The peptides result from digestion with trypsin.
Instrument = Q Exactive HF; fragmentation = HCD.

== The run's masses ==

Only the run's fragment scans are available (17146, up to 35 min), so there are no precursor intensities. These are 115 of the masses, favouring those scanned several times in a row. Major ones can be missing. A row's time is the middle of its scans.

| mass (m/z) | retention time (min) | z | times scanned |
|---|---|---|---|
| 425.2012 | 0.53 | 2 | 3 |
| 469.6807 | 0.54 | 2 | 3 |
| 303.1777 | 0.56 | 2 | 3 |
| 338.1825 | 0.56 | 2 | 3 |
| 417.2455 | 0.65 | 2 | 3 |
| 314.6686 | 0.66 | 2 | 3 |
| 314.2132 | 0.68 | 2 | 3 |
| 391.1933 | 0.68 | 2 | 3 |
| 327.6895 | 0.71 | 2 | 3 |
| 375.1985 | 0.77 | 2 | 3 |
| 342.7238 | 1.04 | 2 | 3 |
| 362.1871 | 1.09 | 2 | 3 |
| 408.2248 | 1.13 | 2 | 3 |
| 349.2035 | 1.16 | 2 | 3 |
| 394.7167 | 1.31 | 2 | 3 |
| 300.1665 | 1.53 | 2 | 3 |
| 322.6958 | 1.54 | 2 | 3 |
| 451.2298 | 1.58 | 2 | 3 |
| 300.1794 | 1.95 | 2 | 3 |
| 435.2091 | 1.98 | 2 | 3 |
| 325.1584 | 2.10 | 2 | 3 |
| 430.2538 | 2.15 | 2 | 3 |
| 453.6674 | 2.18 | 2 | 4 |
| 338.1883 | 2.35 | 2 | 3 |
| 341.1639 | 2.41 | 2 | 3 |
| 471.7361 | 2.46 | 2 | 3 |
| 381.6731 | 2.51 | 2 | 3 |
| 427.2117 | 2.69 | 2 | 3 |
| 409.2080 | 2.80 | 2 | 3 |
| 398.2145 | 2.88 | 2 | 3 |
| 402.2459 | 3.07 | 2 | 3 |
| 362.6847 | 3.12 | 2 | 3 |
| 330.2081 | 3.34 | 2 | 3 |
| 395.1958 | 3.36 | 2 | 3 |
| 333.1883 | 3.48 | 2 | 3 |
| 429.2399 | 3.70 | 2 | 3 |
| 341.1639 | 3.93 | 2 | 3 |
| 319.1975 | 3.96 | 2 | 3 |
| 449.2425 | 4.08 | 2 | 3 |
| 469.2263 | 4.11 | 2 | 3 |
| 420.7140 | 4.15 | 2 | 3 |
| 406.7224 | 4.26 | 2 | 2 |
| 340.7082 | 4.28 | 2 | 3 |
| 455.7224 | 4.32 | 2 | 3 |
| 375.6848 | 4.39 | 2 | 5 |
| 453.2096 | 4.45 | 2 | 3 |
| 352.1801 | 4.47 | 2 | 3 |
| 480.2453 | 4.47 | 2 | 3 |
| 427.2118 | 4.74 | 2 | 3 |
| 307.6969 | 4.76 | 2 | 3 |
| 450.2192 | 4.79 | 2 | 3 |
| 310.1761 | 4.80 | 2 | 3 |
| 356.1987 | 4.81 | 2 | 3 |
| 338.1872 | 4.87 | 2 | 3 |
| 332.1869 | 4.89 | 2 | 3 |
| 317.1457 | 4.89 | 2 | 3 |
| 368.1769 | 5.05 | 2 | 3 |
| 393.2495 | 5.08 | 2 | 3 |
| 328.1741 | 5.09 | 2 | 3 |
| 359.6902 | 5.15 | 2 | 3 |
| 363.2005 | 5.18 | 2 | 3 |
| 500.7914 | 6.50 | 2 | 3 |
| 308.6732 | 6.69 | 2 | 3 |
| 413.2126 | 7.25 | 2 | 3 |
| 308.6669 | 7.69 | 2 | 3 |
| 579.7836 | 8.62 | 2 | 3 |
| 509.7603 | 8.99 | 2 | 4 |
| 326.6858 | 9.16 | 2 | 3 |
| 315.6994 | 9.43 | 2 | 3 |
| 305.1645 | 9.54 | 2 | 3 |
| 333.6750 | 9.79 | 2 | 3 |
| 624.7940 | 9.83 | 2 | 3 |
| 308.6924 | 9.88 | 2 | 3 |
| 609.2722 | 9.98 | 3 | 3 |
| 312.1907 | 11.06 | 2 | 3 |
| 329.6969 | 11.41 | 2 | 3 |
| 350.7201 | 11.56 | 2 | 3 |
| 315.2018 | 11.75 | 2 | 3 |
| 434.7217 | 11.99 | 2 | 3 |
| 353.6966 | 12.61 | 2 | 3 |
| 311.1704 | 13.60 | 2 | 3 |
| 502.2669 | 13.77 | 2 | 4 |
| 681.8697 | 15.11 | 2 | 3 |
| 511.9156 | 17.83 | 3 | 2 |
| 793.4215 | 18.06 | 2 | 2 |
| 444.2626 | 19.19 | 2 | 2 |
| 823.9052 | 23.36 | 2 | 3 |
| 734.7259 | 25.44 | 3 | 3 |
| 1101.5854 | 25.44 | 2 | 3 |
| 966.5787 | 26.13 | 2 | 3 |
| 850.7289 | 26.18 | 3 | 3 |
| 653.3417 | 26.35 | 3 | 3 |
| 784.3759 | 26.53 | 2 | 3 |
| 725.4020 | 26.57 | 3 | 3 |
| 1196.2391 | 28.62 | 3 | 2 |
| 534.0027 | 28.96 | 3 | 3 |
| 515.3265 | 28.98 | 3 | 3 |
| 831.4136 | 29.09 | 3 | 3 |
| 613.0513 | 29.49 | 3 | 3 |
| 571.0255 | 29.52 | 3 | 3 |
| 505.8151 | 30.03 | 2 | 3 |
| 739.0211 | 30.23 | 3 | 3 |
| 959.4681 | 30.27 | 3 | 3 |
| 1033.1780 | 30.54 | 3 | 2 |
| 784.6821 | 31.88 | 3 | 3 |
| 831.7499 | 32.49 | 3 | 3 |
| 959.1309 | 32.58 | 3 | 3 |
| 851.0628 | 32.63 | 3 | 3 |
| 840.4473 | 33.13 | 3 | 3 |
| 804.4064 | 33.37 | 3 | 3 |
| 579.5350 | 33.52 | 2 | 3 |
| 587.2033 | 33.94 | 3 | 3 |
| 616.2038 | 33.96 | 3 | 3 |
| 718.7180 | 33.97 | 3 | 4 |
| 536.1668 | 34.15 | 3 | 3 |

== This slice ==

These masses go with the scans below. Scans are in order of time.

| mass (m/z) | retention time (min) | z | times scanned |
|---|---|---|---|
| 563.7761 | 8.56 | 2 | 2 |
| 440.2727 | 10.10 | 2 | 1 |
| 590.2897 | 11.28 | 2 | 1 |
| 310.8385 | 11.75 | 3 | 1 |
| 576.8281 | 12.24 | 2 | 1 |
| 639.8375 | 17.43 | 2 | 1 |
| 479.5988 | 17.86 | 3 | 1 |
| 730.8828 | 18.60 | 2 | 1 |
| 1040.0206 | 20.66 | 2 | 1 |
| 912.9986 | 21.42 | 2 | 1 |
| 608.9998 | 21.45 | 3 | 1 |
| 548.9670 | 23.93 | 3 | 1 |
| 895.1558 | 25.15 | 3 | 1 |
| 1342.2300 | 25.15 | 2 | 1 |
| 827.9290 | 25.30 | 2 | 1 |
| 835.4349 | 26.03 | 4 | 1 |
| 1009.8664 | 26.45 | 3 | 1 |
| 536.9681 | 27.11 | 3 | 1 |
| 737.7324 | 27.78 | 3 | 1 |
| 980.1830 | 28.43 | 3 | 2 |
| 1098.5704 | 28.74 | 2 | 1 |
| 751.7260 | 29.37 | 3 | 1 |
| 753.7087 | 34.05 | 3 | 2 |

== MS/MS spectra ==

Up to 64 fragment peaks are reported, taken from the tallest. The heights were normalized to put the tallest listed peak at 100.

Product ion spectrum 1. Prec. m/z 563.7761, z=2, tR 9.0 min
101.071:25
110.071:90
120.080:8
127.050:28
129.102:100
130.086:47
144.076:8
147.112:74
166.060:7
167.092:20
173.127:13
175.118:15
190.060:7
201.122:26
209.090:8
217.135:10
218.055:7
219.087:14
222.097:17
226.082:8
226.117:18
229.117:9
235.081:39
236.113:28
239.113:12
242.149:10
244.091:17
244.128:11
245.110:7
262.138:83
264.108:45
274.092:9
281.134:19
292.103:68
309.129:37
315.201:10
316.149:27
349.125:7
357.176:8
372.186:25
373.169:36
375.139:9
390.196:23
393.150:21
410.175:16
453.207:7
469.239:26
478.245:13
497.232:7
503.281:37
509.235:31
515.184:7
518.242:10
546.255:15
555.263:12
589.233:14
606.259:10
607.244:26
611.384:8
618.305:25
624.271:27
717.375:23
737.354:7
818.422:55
Best hit: [Carbamidomethyl]-NHTVDIQDK - leaning, 80%; alternatively NH[Carbamidomethyl]TVDIQDK - doubtful, 5%
Positional isomers that this scan does not fully resolve.
Peak identities, taking the likeliest candidate: 147.112 -> y1, 262.138 -> y2, 390.196 -> y3, 503.281 -> y4, 618.305 -> y5, 717.375 -> y6, 818.422 -> y7, 478.245 -> y8++, 309.129 -> b2, 410.175 -> b3, 624.271 -> b5, 737.354 -> b6, 129.102 -> y1-H2O, 130.086 -> y1-NH3, 244.128 -> y2-H2O, 245.110 -> y2-NH3, 372.186 -> y3-H2O, 373.169 -> y3-NH3, 469.239 -> y8-H2O++, 292.103 -> b2-NH3, 393.150 -> b3-NH3, 606.259 -> b5-H2O, 607.244 -> b5-NH3, 144.076 -> a1, 281.134 -> a2, 555.263 -> p-NH3++, 173.127 -> internal TV-CO, 201.122 -> internal TV, 229.117 -> internal DI, 239.113 -> internal HT, 242.149 -> internal IQ, 244.091 -> internal QD, 316.149 -> internal TVD, 357.176 -> internal DIQ, 453.207 -> internal HTVD, 101.071 -> Q immonium, 110.071 -> H immonium

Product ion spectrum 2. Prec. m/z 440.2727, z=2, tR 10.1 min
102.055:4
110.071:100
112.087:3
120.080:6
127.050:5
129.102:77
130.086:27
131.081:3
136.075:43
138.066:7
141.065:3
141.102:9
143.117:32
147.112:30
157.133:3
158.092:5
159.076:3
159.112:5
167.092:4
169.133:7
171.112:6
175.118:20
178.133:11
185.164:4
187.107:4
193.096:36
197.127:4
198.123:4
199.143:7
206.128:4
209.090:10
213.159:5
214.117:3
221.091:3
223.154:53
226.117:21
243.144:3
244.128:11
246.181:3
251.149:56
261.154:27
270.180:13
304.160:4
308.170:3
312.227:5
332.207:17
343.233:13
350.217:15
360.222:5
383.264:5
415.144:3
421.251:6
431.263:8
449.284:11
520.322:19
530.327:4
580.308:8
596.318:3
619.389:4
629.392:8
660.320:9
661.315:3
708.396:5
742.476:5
Best hit: HIVVAVNK - leaning, 65%; alternatively HLVVAVNK - doubtful, 30%
Mass alone cannot separate the I and L versions.
Peak identities, taking the likeliest candidate: 147.112 -> y1, 261.154 -> y2, 360.222 -> y3, 431.263 -> y4, 530.327 -> y5, 629.392 -> y6, 742.476 -> y7, 251.149 -> b2, 350.217 -> b3, 449.284 -> b4, 520.322 -> b5, 619.389 -> b6, 129.102 -> y1-H2O, 130.086 -> y1-NH3, 243.144 -> y2-H2O, 244.128 -> y2-NH3, 332.207 -> b3-H2O, 223.154 -> a2, 143.117 -> internal VA-CO, 171.112 -> internal VA, 185.164 -> internal IV-CO, 199.143 -> internal VV, 213.159 -> internal IV, 214.117 -> internal VN, 270.180 -> internal VVA, 312.227 -> internal IVV, 383.264 -> internal IVVA, 110.071 -> H immonium

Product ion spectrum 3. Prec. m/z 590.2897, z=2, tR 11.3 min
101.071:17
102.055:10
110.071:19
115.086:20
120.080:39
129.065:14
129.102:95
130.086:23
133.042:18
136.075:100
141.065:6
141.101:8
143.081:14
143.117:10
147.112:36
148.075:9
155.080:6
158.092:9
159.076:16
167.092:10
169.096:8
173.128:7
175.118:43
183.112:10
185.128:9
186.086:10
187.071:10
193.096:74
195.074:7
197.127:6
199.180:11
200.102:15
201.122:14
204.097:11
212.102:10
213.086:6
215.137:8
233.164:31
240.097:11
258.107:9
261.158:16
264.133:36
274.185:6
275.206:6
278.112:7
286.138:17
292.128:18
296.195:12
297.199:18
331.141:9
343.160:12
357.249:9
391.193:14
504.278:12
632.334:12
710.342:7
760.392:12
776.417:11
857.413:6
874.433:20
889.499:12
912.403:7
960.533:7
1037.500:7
Best hit: AAYNQQLSER - confident, 99%
Peak identities: 175.118 -> y1, 391.193 -> y3, 504.278 -> y4, 632.334 -> y5, 760.392 -> y6, 874.433 -> y7, 1037.500 -> y8, 143.081 -> b2, 158.092 -> y1-NH3, 857.413 -> y7-NH3, 115.086 -> a2, 101.071 -> Q immonium, 102.055 -> E immonium, 136.075 -> Y immonium

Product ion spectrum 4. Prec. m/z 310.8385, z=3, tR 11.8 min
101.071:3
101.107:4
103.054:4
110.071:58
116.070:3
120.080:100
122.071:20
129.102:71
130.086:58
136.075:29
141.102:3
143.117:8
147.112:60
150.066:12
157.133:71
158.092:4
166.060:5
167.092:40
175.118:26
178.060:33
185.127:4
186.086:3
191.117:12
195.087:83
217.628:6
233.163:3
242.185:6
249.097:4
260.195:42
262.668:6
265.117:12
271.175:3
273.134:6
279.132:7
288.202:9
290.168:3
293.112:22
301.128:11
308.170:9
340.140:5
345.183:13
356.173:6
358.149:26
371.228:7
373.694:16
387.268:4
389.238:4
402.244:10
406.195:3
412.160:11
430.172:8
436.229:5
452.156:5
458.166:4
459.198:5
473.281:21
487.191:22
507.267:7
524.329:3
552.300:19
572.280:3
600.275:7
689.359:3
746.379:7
Best hit: AIGHYELK - confident, 99%
Peak identities: 147.112 -> y1, 260.195 -> y2, 389.238 -> y3, 552.300 -> y4, 689.359 -> y5, 345.183 -> y5++, 746.379 -> y6, 373.694 -> y6++, 185.127 -> b2, 129.102 -> y1-H2O, 130.086 -> y1-NH3, 242.185 -> y2-H2O, 371.228 -> y3-H2O, 157.133 -> a2, 308.170 -> internal IGH, 358.149 -> internal GHY, 406.195 -> internal YEL, 412.160 -> internal HYE-H2O, 430.172 -> internal HYE, 487.191 -> internal GHYE, 101.107 -> K immonium, 110.071 -> H immonium, 136.075 -> Y immonium

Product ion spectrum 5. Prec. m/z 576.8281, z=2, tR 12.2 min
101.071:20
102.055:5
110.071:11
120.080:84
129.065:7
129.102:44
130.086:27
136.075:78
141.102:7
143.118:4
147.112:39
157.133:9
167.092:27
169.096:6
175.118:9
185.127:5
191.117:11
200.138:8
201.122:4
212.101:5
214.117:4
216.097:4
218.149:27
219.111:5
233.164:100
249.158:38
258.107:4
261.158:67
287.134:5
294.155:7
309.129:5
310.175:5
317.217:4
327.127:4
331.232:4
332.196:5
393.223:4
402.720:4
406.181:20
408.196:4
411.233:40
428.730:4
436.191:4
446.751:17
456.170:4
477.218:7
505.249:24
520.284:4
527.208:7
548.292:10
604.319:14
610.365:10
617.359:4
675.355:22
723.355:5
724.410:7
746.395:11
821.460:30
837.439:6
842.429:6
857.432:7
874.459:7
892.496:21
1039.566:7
Best hit: IFAPNH[Carbamidomethyl]VVAK - leaning, 75%; alternatively something unlisted - doubtful, 25%
Peak identities: 147.112 -> y1, 218.149 -> y2, 317.217 -> y3, 610.365 -> y5, 724.410 -> y6, 821.460 -> y7, 411.233 -> y7++, 892.496 -> y8, 446.751 -> y8++, 1039.566 -> y9, 520.284 -> y9++, 261.158 -> b2, 332.196 -> b3, 129.102 -> y1-H2O, 130.086 -> y1-NH3, 200.138 -> y2-H2O, 201.122 -> y2-NH3, 402.720 -> y7-NH3++, 233.164 -> a2, 141.102 -> internal AP-CO, 169.096 -> internal AP, 191.117 -> internal FA-CO, 212.101 -> internal PN, 219.111 -> internal FA, 294.155 -> internal H[Carbamidomethyl]V, 309.129 -> internal NH[Carbamidomethyl], 393.223 -> internal H[Carbamidomethyl]VV, 406.181 -> internal PNH[Carbamidomethyl], 408.196 -> internal NH[Carbamidomethyl]V, 477.218 -> internal APNH[Carbamidomethyl], 505.249 -> internal PNH[Carbamidomethyl]V, 604.319 -> internal PNH[Carbamidomethyl]VV, 675.355 -> internal PNH[Carbamidomethyl]VVA, 110.071 -> H immonium, 120.080 -> F immonium

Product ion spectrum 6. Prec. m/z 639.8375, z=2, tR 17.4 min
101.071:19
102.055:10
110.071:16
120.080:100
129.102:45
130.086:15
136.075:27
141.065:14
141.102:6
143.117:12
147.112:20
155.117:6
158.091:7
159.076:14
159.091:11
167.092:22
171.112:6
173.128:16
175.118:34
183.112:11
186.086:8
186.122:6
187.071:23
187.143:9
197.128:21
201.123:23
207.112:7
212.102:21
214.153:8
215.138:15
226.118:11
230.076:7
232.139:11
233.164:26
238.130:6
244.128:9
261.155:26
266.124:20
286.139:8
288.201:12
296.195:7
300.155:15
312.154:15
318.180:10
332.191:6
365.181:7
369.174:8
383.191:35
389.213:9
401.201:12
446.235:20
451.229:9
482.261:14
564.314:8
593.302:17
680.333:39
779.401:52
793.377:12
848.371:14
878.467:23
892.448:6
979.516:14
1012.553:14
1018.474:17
Best hit: ADLTVVSFGGANK - confident, 99%
Peak identities: 147.112 -> y1, 261.155 -> y2, 332.191 -> y3, 389.213 -> y4, 446.235 -> y5, 593.302 -> y6, 680.333 -> y7, 779.401 -> y8, 878.467 -> y9, 979.516 -> y10, 187.071 -> b2, 300.155 -> b3, 401.201 -> b4, 129.102 -> y1-H2O, 130.086 -> y1-NH3, 244.128 -> y2-NH3, 383.191 -> b4-H2O, 482.261 -> b5-H2O, 159.076 -> a2, 158.091 -> internal AN-CO, 173.128 -> internal TV-CO, 183.112 -> internal TV-H2O, 186.086 -> internal AN, 187.143 -> internal LT-CO, 197.128 -> internal LT-H2O, 201.123 -> internal TV, 215.138 -> internal LT, 120.080 -> F immonium

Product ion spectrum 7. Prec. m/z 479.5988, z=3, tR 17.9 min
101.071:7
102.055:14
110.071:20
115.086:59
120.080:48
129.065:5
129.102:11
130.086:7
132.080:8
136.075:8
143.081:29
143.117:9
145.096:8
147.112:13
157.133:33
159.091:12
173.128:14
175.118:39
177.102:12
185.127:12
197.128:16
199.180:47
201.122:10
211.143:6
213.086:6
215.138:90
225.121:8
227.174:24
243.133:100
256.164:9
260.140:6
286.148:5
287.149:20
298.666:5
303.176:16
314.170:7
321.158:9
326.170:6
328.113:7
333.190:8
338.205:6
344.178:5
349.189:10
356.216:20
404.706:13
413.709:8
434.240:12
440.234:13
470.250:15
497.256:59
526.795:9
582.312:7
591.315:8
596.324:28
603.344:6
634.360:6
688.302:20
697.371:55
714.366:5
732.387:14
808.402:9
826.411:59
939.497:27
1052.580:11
Best hit: AAIELLETVGHQR - confident, 99%
Peak identities: 175.118 -> y1, 303.176 -> y2, 440.234 -> y3, 497.256 -> y4, 596.324 -> y5, 298.666 -> y5++, 697.371 -> y6, 349.189 -> y6++, 826.411 -> y7, 413.709 -> y7++, 939.497 -> y8, 470.250 -> y8++, 1052.580 -> y9, 526.795 -> y9++, 591.315 -> y10++, 143.081 -> b2, 256.164 -> b3, 286.148 -> y2-NH3, 808.402 -> y7-H2O, 404.706 -> y7-H2O++, 582.312 -> y10-H2O++, 115.086 -> a2, 157.133 -> internal AI-CO, 173.128 -> internal TV-CO, 185.127 -> internal AI, 199.180 -> internal LL-CO, 201.122 -> internal TV, 215.138 -> internal IE-CO, 225.121 -> internal IE-H2O, 227.174 -> internal LL, 243.133 -> internal IE, 314.170 -> internal AIE, 326.170 -> internal LET-H2O, 338.205 -> internal IEL-H2O, 344.178 -> internal LET, 356.216 -> internal IEL, 101.071 -> Q immonium, 102.055 -> E immonium, 110.071 -> H immonium

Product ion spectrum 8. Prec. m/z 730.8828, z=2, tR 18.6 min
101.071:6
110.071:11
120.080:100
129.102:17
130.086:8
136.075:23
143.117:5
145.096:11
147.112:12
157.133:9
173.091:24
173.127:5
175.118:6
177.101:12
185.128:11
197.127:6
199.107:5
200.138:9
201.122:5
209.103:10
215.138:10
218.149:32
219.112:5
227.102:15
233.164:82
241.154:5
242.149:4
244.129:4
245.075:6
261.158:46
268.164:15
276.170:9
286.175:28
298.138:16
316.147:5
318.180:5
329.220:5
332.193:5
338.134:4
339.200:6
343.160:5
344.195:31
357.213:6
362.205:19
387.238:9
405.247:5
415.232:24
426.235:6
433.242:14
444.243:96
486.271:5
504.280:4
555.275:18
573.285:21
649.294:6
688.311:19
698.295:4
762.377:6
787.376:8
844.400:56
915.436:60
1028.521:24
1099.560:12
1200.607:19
Best hit: FLTALAGVDEPEAK - confident, 99%
Peak identities: 147.112 -> y1, 218.149 -> y2, 444.243 -> y4, 573.285 -> y5, 688.311 -> y6, 787.376 -> y7, 844.400 -> y8, 915.436 -> y9, 1028.521 -> y10, 1099.560 -> y11, 1200.607 -> y12, 261.158 -> b2, 362.205 -> b3, 433.242 -> b4, 129.102 -> y1-H2O, 130.086 -> y1-NH3, 200.138 -> y2-H2O, 201.122 -> y2-NH3, 426.235 -> y4-H2O, 555.275 -> y5-H2O, 344.195 -> b3-H2O, 415.232 -> b4-H2O, 233.164 -> a2, 405.247 -> a4, 145.096 -> internal TA-CO, 157.133 -> internal AL-CO, 173.091 -> internal TA, 185.128 -> internal AL, 197.127 -> internal LT-H2O, 199.107 -> internal EP-CO, 215.138 -> internal LT, 227.102 -> internal EP, 242.149 -> internal LAG, 245.075 -> internal DE, 268.164 -> internal LTA-H2O, 286.175 -> internal LTA, 298.138 -> internal PEA, 343.160 -> internal AGVD, 357.213 -> internal TALA, 120.080 -> F immonium

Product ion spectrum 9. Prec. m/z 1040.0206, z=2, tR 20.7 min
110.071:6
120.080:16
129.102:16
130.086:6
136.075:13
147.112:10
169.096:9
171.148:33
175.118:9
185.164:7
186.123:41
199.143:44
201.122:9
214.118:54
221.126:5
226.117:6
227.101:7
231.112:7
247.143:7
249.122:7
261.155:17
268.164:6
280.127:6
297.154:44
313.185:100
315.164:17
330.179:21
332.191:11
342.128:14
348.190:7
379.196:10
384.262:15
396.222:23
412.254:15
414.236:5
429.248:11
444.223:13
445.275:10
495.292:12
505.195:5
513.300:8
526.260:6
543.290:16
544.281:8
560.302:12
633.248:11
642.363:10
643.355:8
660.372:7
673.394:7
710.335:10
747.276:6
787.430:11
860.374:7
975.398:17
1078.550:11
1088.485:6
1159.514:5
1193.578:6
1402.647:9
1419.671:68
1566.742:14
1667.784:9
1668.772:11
Best hit: unassigned

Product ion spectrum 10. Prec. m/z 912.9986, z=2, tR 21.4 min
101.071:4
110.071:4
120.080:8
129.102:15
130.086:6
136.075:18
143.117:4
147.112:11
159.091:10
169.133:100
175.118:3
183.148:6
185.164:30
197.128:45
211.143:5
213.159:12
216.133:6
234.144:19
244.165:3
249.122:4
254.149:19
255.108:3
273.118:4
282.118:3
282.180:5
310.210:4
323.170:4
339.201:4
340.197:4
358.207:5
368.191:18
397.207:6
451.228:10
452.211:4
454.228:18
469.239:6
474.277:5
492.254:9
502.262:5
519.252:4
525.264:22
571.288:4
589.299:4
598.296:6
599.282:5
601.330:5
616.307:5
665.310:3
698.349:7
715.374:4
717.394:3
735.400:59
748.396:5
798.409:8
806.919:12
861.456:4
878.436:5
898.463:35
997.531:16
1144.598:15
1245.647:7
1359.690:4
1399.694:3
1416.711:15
Best hit: LVPVGNTFVYPIAGYSK - confident, 99%
Peak identities: 147.112 -> y1, 234.144 -> y2, 397.207 -> y3, 454.228 -> y4, 525.264 -> y5, 735.400 -> y7, 898.463 -> y8, 997.531 -> y9, 1144.598 -> y10, 1245.647 -> y11, 1359.690 -> y12, 1416.711 -> y13, 806.919 -> y15++, 213.159 -> b2, 310.210 -> b3, 129.102 -> y1-H2O, 130.086 -> y1-NH3, 216.133 -> y2-H2O, 717.394 -> y7-H2O, 1399.694 -> y13-NH3, 798.409 -> y15-NH3++, 185.164 -> a2, 169.133 -> internal VP-CO, 183.148 -> internal PI-CO, 197.128 -> internal VP, 211.143 -> internal PI, 249.122 -> internal TF, 254.149 -> internal PVG, 255.108 -> internal GNT-H2O, 273.118 -> internal GNT, 282.180 -> internal PIA, 339.201 -> internal PIAG, 368.191 -> internal PVGN, 469.239 -> internal PVGNT, 502.262 -> internal PIAGY, 589.299 -> internal PIAGYS, 616.307 -> internal PVGNTF, 120.080 -> F immonium, 136.075 -> Y immonium

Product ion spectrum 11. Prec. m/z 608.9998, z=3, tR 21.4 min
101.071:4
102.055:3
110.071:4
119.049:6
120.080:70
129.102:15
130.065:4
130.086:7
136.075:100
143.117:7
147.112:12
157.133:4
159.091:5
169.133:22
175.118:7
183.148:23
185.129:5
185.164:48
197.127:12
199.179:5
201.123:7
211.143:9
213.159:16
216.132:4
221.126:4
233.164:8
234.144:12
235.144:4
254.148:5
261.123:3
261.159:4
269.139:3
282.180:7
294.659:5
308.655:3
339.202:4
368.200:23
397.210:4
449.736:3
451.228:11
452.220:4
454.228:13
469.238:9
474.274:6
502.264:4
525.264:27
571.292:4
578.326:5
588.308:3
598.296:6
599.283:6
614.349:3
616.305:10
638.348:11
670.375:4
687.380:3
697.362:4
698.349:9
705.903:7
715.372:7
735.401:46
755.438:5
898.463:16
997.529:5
The same neutral mass as scan 10, at another charge and at about the same time. Shared peaks include that scan's y1, y2, y3, y4, y5, y7, y8 and y9.
Best hit: LVPVGNTFVYPIAGYSK - confident, 99%
Peak identities: 147.112 -> y1, 234.144 -> y2, 397.210 -> y3, 454.228 -> y4, 525.264 -> y5, 638.348 -> y6, 735.401 -> y7, 368.200 -> y7++, 898.463 -> y8, 449.736 -> y8++, 997.529 -> y9, 213.159 -> b2, 129.102 -> y1-H2O, 130.086 -> y1-NH3, 216.132 -> y2-H2O, 185.164 -> a2, 157.133 -> internal IA-CO, 169.133 -> internal VP-CO, 183.148 -> internal PI-CO, 185.129 -> internal IA, 197.127 -> internal VP, 211.143 -> internal PI, 254.148 -> internal PVG, 261.123 -> internal YP, 282.180 -> internal PIA, 339.202 -> internal PIAG, 469.238 -> internal PVGNT, 502.264 -> internal PIAGY, 616.305 -> internal PVGNTF, 120.080 -> F immonium, 136.075 -> Y immonium

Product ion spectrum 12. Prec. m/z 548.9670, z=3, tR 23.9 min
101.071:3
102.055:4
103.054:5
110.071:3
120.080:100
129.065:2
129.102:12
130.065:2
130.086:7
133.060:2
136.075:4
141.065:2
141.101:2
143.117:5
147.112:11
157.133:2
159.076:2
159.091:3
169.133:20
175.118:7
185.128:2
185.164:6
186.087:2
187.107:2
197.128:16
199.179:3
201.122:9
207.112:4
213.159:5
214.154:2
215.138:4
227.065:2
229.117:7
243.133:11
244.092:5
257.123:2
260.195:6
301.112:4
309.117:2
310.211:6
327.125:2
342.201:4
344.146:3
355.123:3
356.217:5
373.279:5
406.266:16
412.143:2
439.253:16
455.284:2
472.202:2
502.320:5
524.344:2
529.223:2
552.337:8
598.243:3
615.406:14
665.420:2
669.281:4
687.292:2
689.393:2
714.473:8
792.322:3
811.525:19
Best hit: VEDQGASFPVIEILK - confident, 99%
Peak identities: 147.112 -> y1, 260.195 -> y2, 373.279 -> y3, 502.320 -> y4, 615.406 -> y5, 714.473 -> y6, 811.525 -> y7, 406.266 -> y7++, 229.117 -> b2, 344.146 -> b3, 472.202 -> b4, 529.223 -> b5, 687.292 -> b7, 129.102 -> y1-H2O, 130.086 -> y1-NH3, 669.281 -> b7-H2O, 201.122 -> a2, 129.065 -> internal GA, 141.065 -> internal AS-H2O, 159.076 -> internal AS, 169.133 -> internal PV-CO, 185.164 -> internal VI-CO, 186.087 -> internal QG, 197.128 -> internal PV, 213.159 -> internal VI, 215.138 -> internal IE-CO, 243.133 -> internal IE, 244.092 -> internal DQ, 257.123 -> internal QGA, 301.112 -> internal DQG, 310.211 -> internal PVI, 342.201 -> internal VIE, 356.217 -> internal IEI, 439.253 -> internal PVIE, 455.284 -> internal VIEI, 552.337 -> internal PVIEI, 665.420 -> internal PVIEIL, 101.071 -> Q immonium, 102.055 -> E immonium, 120.080 -> F immonium

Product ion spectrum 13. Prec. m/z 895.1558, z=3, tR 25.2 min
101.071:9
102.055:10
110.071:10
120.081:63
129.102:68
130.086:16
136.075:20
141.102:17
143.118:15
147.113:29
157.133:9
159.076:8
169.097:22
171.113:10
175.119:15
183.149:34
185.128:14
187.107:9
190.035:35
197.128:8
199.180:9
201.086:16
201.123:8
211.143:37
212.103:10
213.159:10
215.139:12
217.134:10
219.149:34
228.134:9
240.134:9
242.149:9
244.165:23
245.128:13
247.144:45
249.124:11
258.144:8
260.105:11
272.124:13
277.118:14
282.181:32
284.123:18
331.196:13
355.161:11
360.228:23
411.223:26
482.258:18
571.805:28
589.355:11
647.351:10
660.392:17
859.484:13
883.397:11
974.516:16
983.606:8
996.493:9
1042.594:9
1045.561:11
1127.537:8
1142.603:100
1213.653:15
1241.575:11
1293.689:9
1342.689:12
Best hit: FVLLTSAASVAPLAEAPADAQASELLK - fairly confident, 90%
Peak identities: 147.113 -> y1, 589.355 -> y5, 660.392 -> y6, 859.484 -> y8, 974.516 -> y9, 1142.603 -> y11, 571.805 -> y11++, 1342.689 -> y13, 247.144 -> b2, 360.228 -> b3, 129.102 -> y1-H2O, 130.086 -> y1-NH3, 1042.594 -> b11-H2O, 219.149 -> a2, 240.134 -> internal APA, 258.144 -> internal ASV, 272.124 -> internal AEA, 282.181 -> internal APL, 284.123 -> internal PAD, 355.161 -> internal APAD, 411.223 -> internal PLAE, 482.258 -> internal PLAEA, 101.071 -> Q immonium, 102.055 -> E immonium, 120.081 -> F immonium

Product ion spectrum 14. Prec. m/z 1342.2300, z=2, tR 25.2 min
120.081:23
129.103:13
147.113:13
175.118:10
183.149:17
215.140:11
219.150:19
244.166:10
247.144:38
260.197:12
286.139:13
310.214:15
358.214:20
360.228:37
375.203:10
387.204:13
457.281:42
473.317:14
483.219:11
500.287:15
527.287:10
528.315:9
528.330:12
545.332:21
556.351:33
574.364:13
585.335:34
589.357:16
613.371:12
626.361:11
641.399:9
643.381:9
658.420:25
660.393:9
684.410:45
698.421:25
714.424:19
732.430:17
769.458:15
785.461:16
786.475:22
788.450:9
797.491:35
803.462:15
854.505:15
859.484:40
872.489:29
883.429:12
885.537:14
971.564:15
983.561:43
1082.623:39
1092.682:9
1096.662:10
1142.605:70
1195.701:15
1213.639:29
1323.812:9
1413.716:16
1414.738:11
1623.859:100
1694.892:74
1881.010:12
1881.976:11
The same neutral mass as scan 13, in a different charge state and at about the same time. Recurring here: scan 13's b2, b3, y1, y5, y6, y8 and y11.
Best hit: FVLLTSAASVAPLAEAPADAQASELLK - confident, 99%
Peak identities: 147.113 -> y1, 260.197 -> y2, 589.357 -> y5, 660.393 -> y6, 788.450 -> y7, 859.484 -> y8, 1142.605 -> y11, 1213.639 -> y12, 1413.716 -> y14, 1623.859 -> y16, 1694.892 -> y17, 1881.010 -> y19, 247.144 -> b2, 360.228 -> b3, 473.317 -> b4, 574.364 -> b5, 732.430 -> b7, 803.462 -> b8, 129.103 -> y1-H2O, 556.351 -> b5-H2O, 643.381 -> b6-H2O, 714.424 -> b7-H2O, 785.461 -> b8-H2O, 872.489 -> b9-H2O, 971.564 -> b10-H2O, 219.150 -> a2, 215.140 -> internal LT, 483.219 -> internal PADAQ, 120.081 -> F immonium

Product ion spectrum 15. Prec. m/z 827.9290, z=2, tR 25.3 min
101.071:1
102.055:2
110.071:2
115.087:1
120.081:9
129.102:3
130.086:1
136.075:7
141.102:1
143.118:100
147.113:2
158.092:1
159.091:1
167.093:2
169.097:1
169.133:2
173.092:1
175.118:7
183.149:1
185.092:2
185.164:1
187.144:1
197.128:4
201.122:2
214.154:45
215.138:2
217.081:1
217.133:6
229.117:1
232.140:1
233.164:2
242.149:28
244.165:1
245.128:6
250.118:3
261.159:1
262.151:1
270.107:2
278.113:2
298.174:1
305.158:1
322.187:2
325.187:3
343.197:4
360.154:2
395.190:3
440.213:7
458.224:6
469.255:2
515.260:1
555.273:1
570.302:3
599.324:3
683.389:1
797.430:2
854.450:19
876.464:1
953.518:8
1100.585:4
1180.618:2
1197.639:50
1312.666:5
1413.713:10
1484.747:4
Best hit: [Carbamidomethyl]-IATDPFVGNLTFFR - fairly confident, 90%
Peak identities: 175.118 -> y1, 322.187 -> y2, 469.255 -> y3, 570.302 -> y4, 683.389 -> y5, 797.430 -> y6, 854.450 -> y7, 953.518 -> y8, 1100.585 -> y9, 1197.639 -> y10, 599.324 -> y10++, 1312.666 -> y11, 1413.713 -> y12, 1484.747 -> y13, 242.149 -> b2, 343.197 -> b3, 458.224 -> b4, 555.273 -> b5, 158.092 -> y1-NH3, 305.158 -> y2-NH3, 1180.618 -> y10-NH3, 325.187 -> b3-H2O, 440.213 -> b4-H2O, 143.118 -> a1, 214.154 -> a2, 173.092 -> internal AT, 187.144 -> internal LT-CO, 197.128 -> internal LT-H2O, 215.138 -> internal LT, 217.081 -> internal TD, 217.133 -> internal PF-CO, 245.128 -> internal PF, 360.154 -> internal DPF, 515.260 -> internal PFVGN, 120.081 -> F immonium

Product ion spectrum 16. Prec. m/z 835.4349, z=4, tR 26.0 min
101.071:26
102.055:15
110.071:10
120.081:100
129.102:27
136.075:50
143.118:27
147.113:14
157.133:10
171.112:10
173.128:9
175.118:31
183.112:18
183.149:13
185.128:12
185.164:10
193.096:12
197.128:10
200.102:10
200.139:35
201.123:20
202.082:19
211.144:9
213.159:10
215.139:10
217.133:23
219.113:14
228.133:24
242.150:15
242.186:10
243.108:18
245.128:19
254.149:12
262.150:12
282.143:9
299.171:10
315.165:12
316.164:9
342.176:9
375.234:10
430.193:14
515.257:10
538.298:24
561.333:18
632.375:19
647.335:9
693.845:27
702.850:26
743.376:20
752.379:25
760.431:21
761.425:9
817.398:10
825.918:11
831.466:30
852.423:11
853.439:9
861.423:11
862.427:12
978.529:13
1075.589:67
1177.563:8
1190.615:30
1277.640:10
Best hit: QVAVFRPYADEQVFAISNIDPFAQASVLSR - confident, 99%
Peak identities: 175.118 -> y1, 262.150 -> y2, 375.234 -> y3, 561.333 -> y5, 632.375 -> y6, 760.431 -> y7, 831.466 -> y8, 978.529 -> y9, 1075.589 -> y10, 538.298 -> y10++, 1190.615 -> y11, 228.133 -> b2, 299.171 -> b3, 702.850 -> b12++, 752.379 -> b13++, 825.918 -> b14++, 861.423 -> b15++, 245.128 -> y2-NH3, 282.143 -> b3-NH3, 693.845 -> b12-H2O++, 743.376 -> b13-H2O++, 817.398 -> b14-NH3++, 852.423 -> b15-H2O++, 101.071 -> a1, 200.139 -> a2, 143.118 -> internal VA-CO, 157.133 -> internal AI-CO, 171.112 -> internal VA, 173.128 -> internal IS-CO, 183.112 -> internal IS-H2O, 185.128 -> internal AI, 185.164 -> internal VL-CO, 200.102 -> internal AQ, 201.123 -> internal IS, 202.082 -> internal SN, 213.159 -> internal VL, 219.113 -> internal FA, 315.165 -> internal ISN, 316.164 -> internal PFA, 430.193 -> internal SNID, 515.257 -> internal PFAQA, 102.055 -> E immonium, 120.081 -> F immonium, 136.075 -> Y immonium

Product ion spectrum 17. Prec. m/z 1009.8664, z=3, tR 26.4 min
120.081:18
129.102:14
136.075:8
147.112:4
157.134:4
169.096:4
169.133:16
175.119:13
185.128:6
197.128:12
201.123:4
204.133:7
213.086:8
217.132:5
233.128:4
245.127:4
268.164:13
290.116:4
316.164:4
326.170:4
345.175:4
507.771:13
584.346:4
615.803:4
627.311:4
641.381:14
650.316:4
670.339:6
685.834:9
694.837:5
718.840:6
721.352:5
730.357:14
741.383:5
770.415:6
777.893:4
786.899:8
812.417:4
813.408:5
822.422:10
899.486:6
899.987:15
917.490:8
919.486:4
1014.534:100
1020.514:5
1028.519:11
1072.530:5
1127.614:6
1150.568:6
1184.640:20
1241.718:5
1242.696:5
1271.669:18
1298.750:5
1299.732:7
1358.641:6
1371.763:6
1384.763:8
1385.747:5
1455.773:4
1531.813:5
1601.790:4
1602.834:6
Best hit: KTDPDIAAM[Oxidation]IGTSAALAISGIPFEGPIGAAR - confident, 99%
Peak identities: 175.119 -> y1, 584.346 -> y6, 641.381 -> y7, 770.415 -> y8, 917.490 -> y9, 1014.534 -> y10, 507.771 -> y10++, 1127.614 -> y11, 1184.640 -> y12, 1271.669 -> y13, 1384.763 -> y14, 1455.773 -> y15, 899.486 -> y19++, 345.175 -> b3, 670.339 -> b6, 741.383 -> b7, 812.417 -> b8, 1072.530 -> b10, 615.803 -> b12++, 694.837 -> b14++, 730.357 -> b15++, 786.899 -> b16++, 822.422 -> b17++, 650.316 -> b13-H2O++, 685.834 -> b14-H2O++, 721.352 -> b15-H2O++, 777.893 -> b16-H2O++, 813.408 -> b17-H2O++, 157.134 -> internal IA-CO, 185.128 -> internal IA, 201.123 -> internal IS, 213.086 -> internal DP, 217.132 -> internal PF-CO, 245.127 -> internal PF, 268.164 -> internal GIP, 290.116 -> internal AAM[Oxidation], 326.170 -> internal PDI, 120.081 -> F immonium

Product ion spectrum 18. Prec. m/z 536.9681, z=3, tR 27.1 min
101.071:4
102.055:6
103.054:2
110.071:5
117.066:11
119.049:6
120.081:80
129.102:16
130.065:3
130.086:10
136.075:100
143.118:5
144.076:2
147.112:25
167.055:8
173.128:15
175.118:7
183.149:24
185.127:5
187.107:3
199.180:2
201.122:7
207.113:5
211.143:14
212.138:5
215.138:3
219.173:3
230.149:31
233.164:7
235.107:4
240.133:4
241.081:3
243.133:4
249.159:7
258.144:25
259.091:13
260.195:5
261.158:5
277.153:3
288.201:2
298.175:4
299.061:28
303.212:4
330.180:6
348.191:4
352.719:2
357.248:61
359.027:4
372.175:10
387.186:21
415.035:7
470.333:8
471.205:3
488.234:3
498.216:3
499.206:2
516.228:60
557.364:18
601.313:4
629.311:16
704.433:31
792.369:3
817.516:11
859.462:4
Best hit: [Carbamidomethyl]-SLEEIYLFSLPIK - leaning, 75%; alternatively something unlisted - doubtful, 25%
Peak identities: 147.112 -> y1, 260.195 -> y2, 357.248 -> y3, 470.333 -> y4, 557.364 -> y5, 704.433 -> y6, 352.719 -> y6++, 817.516 -> y7, 258.144 -> b2, 387.186 -> b3, 516.228 -> b4, 629.311 -> b5, 792.369 -> b6, 129.102 -> y1-H2O, 130.086 -> y1-NH3, 240.133 -> b2-H2O, 498.216 -> b4-H2O, 117.066 -> a1, 230.149 -> a2, 488.234 -> a4, 601.313 -> a5, 173.128 -> internal SL-CO, 183.149 -> internal LP-CO, 201.122 -> internal SL, 207.113 -> internal FS-CO, 211.143 -> internal LP, 215.138 -> internal LE-CO, 233.164 -> internal LF-CO, 235.107 -> internal FS, 241.081 -> internal EE-H2O, 243.133 -> internal LE, 249.159 -> internal IY-CO, 259.091 -> internal EE, 261.158 -> internal LF, 277.153 -> internal IY, 298.175 -> internal SLP, 330.180 -> internal LFS-H2O, 348.191 -> internal LFS, 372.175 -> internal LEE, 102.055 -> E immonium, 120.081 -> F immonium, 136.075 -> Y immonium

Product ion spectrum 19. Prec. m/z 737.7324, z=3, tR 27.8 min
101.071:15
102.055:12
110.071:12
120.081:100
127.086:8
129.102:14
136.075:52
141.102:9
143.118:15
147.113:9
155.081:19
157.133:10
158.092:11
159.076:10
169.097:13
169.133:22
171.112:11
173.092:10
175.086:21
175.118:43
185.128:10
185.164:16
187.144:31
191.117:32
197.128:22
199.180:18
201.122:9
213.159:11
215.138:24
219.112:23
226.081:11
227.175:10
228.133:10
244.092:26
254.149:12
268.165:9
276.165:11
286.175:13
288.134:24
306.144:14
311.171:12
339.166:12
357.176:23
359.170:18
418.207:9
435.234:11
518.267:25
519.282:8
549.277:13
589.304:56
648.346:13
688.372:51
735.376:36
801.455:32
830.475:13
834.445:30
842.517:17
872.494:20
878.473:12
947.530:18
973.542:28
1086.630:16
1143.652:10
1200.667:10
Best hit: AFSALGAYGTSVITALVAQNTR - fairly confident, 90%; alternatively ENLIYTYIGPVLVSVNPYR isolated at M+1 - doubtful, 5%
More than one peptide fits the precursor and some of the fragments.
Peak identities, taking the likeliest candidate: 175.118 -> y1, 276.165 -> y2, 518.267 -> y4, 589.304 -> y5, 688.372 -> y6, 801.455 -> y7, 872.494 -> y8, 973.542 -> y9, 1086.630 -> y10, 219.112 -> b2, 306.144 -> b3, 158.092 -> y1-NH3, 288.134 -> b3-H2O, 359.170 -> b4-H2O, 191.117 -> a2, 143.118 -> internal LG-CO, 155.081 -> internal TA-H2O, 157.133 -> internal AL-CO, 159.076 -> internal SA, 171.112 -> internal LG, 173.092 -> internal TA, 185.128 -> internal AL, 185.164 -> internal VI-CO, 187.144 -> internal IT-CO, 197.128 -> internal IT-H2O, 213.159 -> internal VI, 215.138 -> internal IT, 268.165 -> internal ITA-H2O, 286.175 -> internal ITA, 101.071 -> Q immonium, 120.081 -> F immonium, 136.075 -> Y immonium

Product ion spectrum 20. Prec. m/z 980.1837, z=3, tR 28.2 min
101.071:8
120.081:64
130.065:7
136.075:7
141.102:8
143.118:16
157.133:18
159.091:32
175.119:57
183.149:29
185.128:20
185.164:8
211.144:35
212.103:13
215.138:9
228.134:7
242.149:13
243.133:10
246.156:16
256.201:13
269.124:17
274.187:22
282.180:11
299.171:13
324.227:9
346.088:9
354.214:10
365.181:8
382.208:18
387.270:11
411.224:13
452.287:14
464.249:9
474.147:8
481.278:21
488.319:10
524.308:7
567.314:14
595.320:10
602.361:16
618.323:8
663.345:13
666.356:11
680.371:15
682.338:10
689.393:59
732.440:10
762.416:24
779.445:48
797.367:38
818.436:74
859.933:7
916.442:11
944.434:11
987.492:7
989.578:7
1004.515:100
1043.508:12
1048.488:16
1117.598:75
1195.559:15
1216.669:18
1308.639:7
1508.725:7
Best hit: ALNPNGLVPLLQDDDFVLWESNTIVR - confident, 99%
Peak identities: 175.119 -> y1, 274.187 -> y2, 387.270 -> y3, 488.319 -> y4, 602.361 -> y5, 689.393 -> y6, 818.436 -> y7, 1004.515 -> y8, 1117.598 -> y9, 1216.669 -> y10, 185.128 -> b2, 299.171 -> b3, 680.371 -> b7, 779.445 -> b8, 989.578 -> b10, 987.492 -> y8-NH3, 663.345 -> b7-NH3, 762.416 -> b8-NH3, 157.133 -> a2, 183.149 -> internal PL-CO, 211.144 -> internal PL, 212.103 -> internal NP, 215.138 -> internal TI, 228.134 -> internal LN, 242.149 -> internal LQ, 269.124 -> internal PNG, 324.227 -> internal PLL, 346.088 -> internal DDD, 382.208 -> internal PNGL, 452.287 -> internal PLLQ, 474.147 -> internal QDDD, 481.278 -> internal PNGLV, 567.314 -> internal PLLQD, 682.338 -> internal PLLQDD, 101.071 -> Q immonium, 120.081 -> F immonium, 159.091 -> W immonium

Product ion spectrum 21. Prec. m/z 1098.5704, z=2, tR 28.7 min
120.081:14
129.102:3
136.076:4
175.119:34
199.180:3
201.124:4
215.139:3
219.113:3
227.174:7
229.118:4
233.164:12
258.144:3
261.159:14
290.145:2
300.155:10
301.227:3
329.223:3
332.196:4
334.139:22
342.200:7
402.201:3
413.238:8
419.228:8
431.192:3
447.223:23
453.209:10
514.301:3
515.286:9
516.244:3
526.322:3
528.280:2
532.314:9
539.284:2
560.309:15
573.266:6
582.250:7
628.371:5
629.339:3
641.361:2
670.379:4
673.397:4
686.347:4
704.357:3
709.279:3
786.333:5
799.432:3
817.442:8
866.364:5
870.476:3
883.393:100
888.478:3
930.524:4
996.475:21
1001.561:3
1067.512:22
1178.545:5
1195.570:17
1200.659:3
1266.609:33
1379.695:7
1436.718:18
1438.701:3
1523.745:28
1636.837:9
Best hit: IFADLLSGLAQALPGFEYDR - confident, 99%
Peak identities: 175.119 -> y1, 290.145 -> y2, 453.209 -> y3, 582.250 -> y4, 786.333 -> y6, 883.393 -> y7, 996.475 -> y8, 1067.512 -> y9, 1195.570 -> y10, 1266.609 -> y11, 1379.695 -> y12, 1436.718 -> y13, 1523.745 -> y14, 1636.837 -> y15, 261.159 -> b2, 332.196 -> b3, 447.223 -> b4, 560.309 -> b5, 673.397 -> b6, 817.442 -> b8, 930.524 -> b9, 1001.561 -> b10, 1200.659 -> b12, 866.364 -> y7-NH3, 1178.545 -> y10-NH3, 799.432 -> b8-H2O, 233.164 -> a2, 419.228 -> a4, 532.314 -> a5, 199.180 -> internal LL-CO, 201.124 -> internal LS, 219.113 -> internal FA, 227.174 -> internal LL, 229.118 -> internal DL, 258.144 -> internal LSG, 300.155 -> internal ADL, 334.139 -> internal FAD, 342.200 -> internal DLL, 413.238 -> internal ADLL, 431.192 -> internal PGFE, 709.279 -> internal PGFEYD, 120.081 -> F immonium, 136.076 -> Y immonium

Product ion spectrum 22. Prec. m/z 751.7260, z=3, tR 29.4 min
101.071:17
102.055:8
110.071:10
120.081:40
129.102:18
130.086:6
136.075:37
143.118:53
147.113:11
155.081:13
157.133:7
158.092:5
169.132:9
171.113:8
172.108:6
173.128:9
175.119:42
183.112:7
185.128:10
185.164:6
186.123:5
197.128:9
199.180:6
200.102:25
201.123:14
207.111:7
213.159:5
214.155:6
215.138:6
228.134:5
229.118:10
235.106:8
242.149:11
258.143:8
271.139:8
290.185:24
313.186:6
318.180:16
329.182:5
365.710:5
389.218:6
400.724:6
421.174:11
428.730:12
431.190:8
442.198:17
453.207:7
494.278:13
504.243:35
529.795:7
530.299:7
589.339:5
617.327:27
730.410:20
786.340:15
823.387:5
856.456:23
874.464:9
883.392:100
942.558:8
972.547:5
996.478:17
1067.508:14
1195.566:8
Relative to scan 21, this peptide measures about 57.03 Da heavier. The peaks in common include scan 21's y1, y3, y6, y7, y8, y9 and y10. Moved by the same mass: scan 21's b2 to 318.180, b3 to 389.218, b4 to 504.243, b5 to 617.327, b6 to 730.410.
Best hit: [Carbamidomethyl]-IFADLLSGLAQALPGFEYDR - fairly confident, 85%; alternatively something unlisted - doubtful, 15%
Peak identities: 175.119 -> y1, 453.207 -> y3, 786.340 -> y6, 883.392 -> y7, 442.198 -> y7++, 996.478 -> y8, 1067.508 -> y9, 1195.566 -> y10, 171.113 -> b1, 318.180 -> b2, 389.218 -> b3, 504.243 -> b4, 617.327 -> b5, 730.410 -> b6, 874.464 -> b8, 158.092 -> y1-NH3, 856.456 -> b8-H2O, 143.118 -> a1, 290.185 -> a2, 155.081 -> internal PG, 157.133 -> internal LA-CO, 172.108 -> internal AQ-CO, 173.128 -> internal LS-CO, 183.112 -> internal LS-H2O, 185.128 -> internal LA, 200.102 -> internal AQ, 201.123 -> internal LS, 229.118 -> internal DL, 242.149 -> internal GLA, 258.143 -> internal LSG, 271.139 -> internal AQA, 313.186 -> internal LAQ, 329.182 -> internal SGLA, 431.190 -> internal PGFE, 101.071 -> Q immonium, 102.055 -> E immonium, 120.081 -> F immonium, 136.075 -> Y immonium

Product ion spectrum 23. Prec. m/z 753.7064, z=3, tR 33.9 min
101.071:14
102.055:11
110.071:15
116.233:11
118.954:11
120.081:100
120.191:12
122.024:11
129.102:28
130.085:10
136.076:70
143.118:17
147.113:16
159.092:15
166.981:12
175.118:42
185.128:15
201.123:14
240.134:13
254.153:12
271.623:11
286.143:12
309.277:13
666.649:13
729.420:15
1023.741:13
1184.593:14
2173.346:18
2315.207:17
Best hit: not identified

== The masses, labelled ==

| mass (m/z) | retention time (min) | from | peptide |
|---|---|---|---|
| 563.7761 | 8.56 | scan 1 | [Carbamidomethyl]-NHTVDIQDK (site uncertain) |
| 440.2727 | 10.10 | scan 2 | HIVVAVNK (I or L uncertain) |
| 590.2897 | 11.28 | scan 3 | AAYNQQLSER |
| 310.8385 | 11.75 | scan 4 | AIGHYELK |
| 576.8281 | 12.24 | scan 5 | IFAPNH[Carbamidomethyl]VVAK (uncertain) |
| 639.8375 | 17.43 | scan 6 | ADLTVVSFGGANK |
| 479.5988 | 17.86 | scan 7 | AAIELLETVGHQR |
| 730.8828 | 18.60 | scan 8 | FLTALAGVDEPEAK |
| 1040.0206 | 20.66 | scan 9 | unlabelled |
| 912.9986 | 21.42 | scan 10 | LVPVGNTFVYPIAGYSK |
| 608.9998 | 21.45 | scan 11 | LVPVGNTFVYPIAGYSK |
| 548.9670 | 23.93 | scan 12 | VEDQGASFPVIEILK |
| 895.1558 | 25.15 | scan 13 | FVLLTSAASVAPLAEAPADAQASELLK |
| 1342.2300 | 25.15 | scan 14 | FVLLTSAASVAPLAEAPADAQASELLK |
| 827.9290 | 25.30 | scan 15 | [Carbamidomethyl]-IATDPFVGNLTFFR |
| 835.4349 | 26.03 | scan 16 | QVAVFRPYADEQVFAISNIDPFAQASVLSR |
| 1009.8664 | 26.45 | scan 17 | KTDPDIAAM[Oxidation]IGTSAALAISGIPFEGPIGAAR |
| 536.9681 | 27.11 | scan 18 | [Carbamidomethyl]-SLEEIYLFSLPIK (uncertain) |
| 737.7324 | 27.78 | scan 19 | AFSALGAYGTSVITALVAQNTR |
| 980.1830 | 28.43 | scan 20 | ALNPNGLVPLLQDDDFVLWESNTIVR |
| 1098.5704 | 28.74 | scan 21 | IFADLLSGLAQALPGFEYDR |
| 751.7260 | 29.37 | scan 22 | [Carbamidomethyl]-IFADLLSGLAQALPGFEYDR |
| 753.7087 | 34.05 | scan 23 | unlabelled |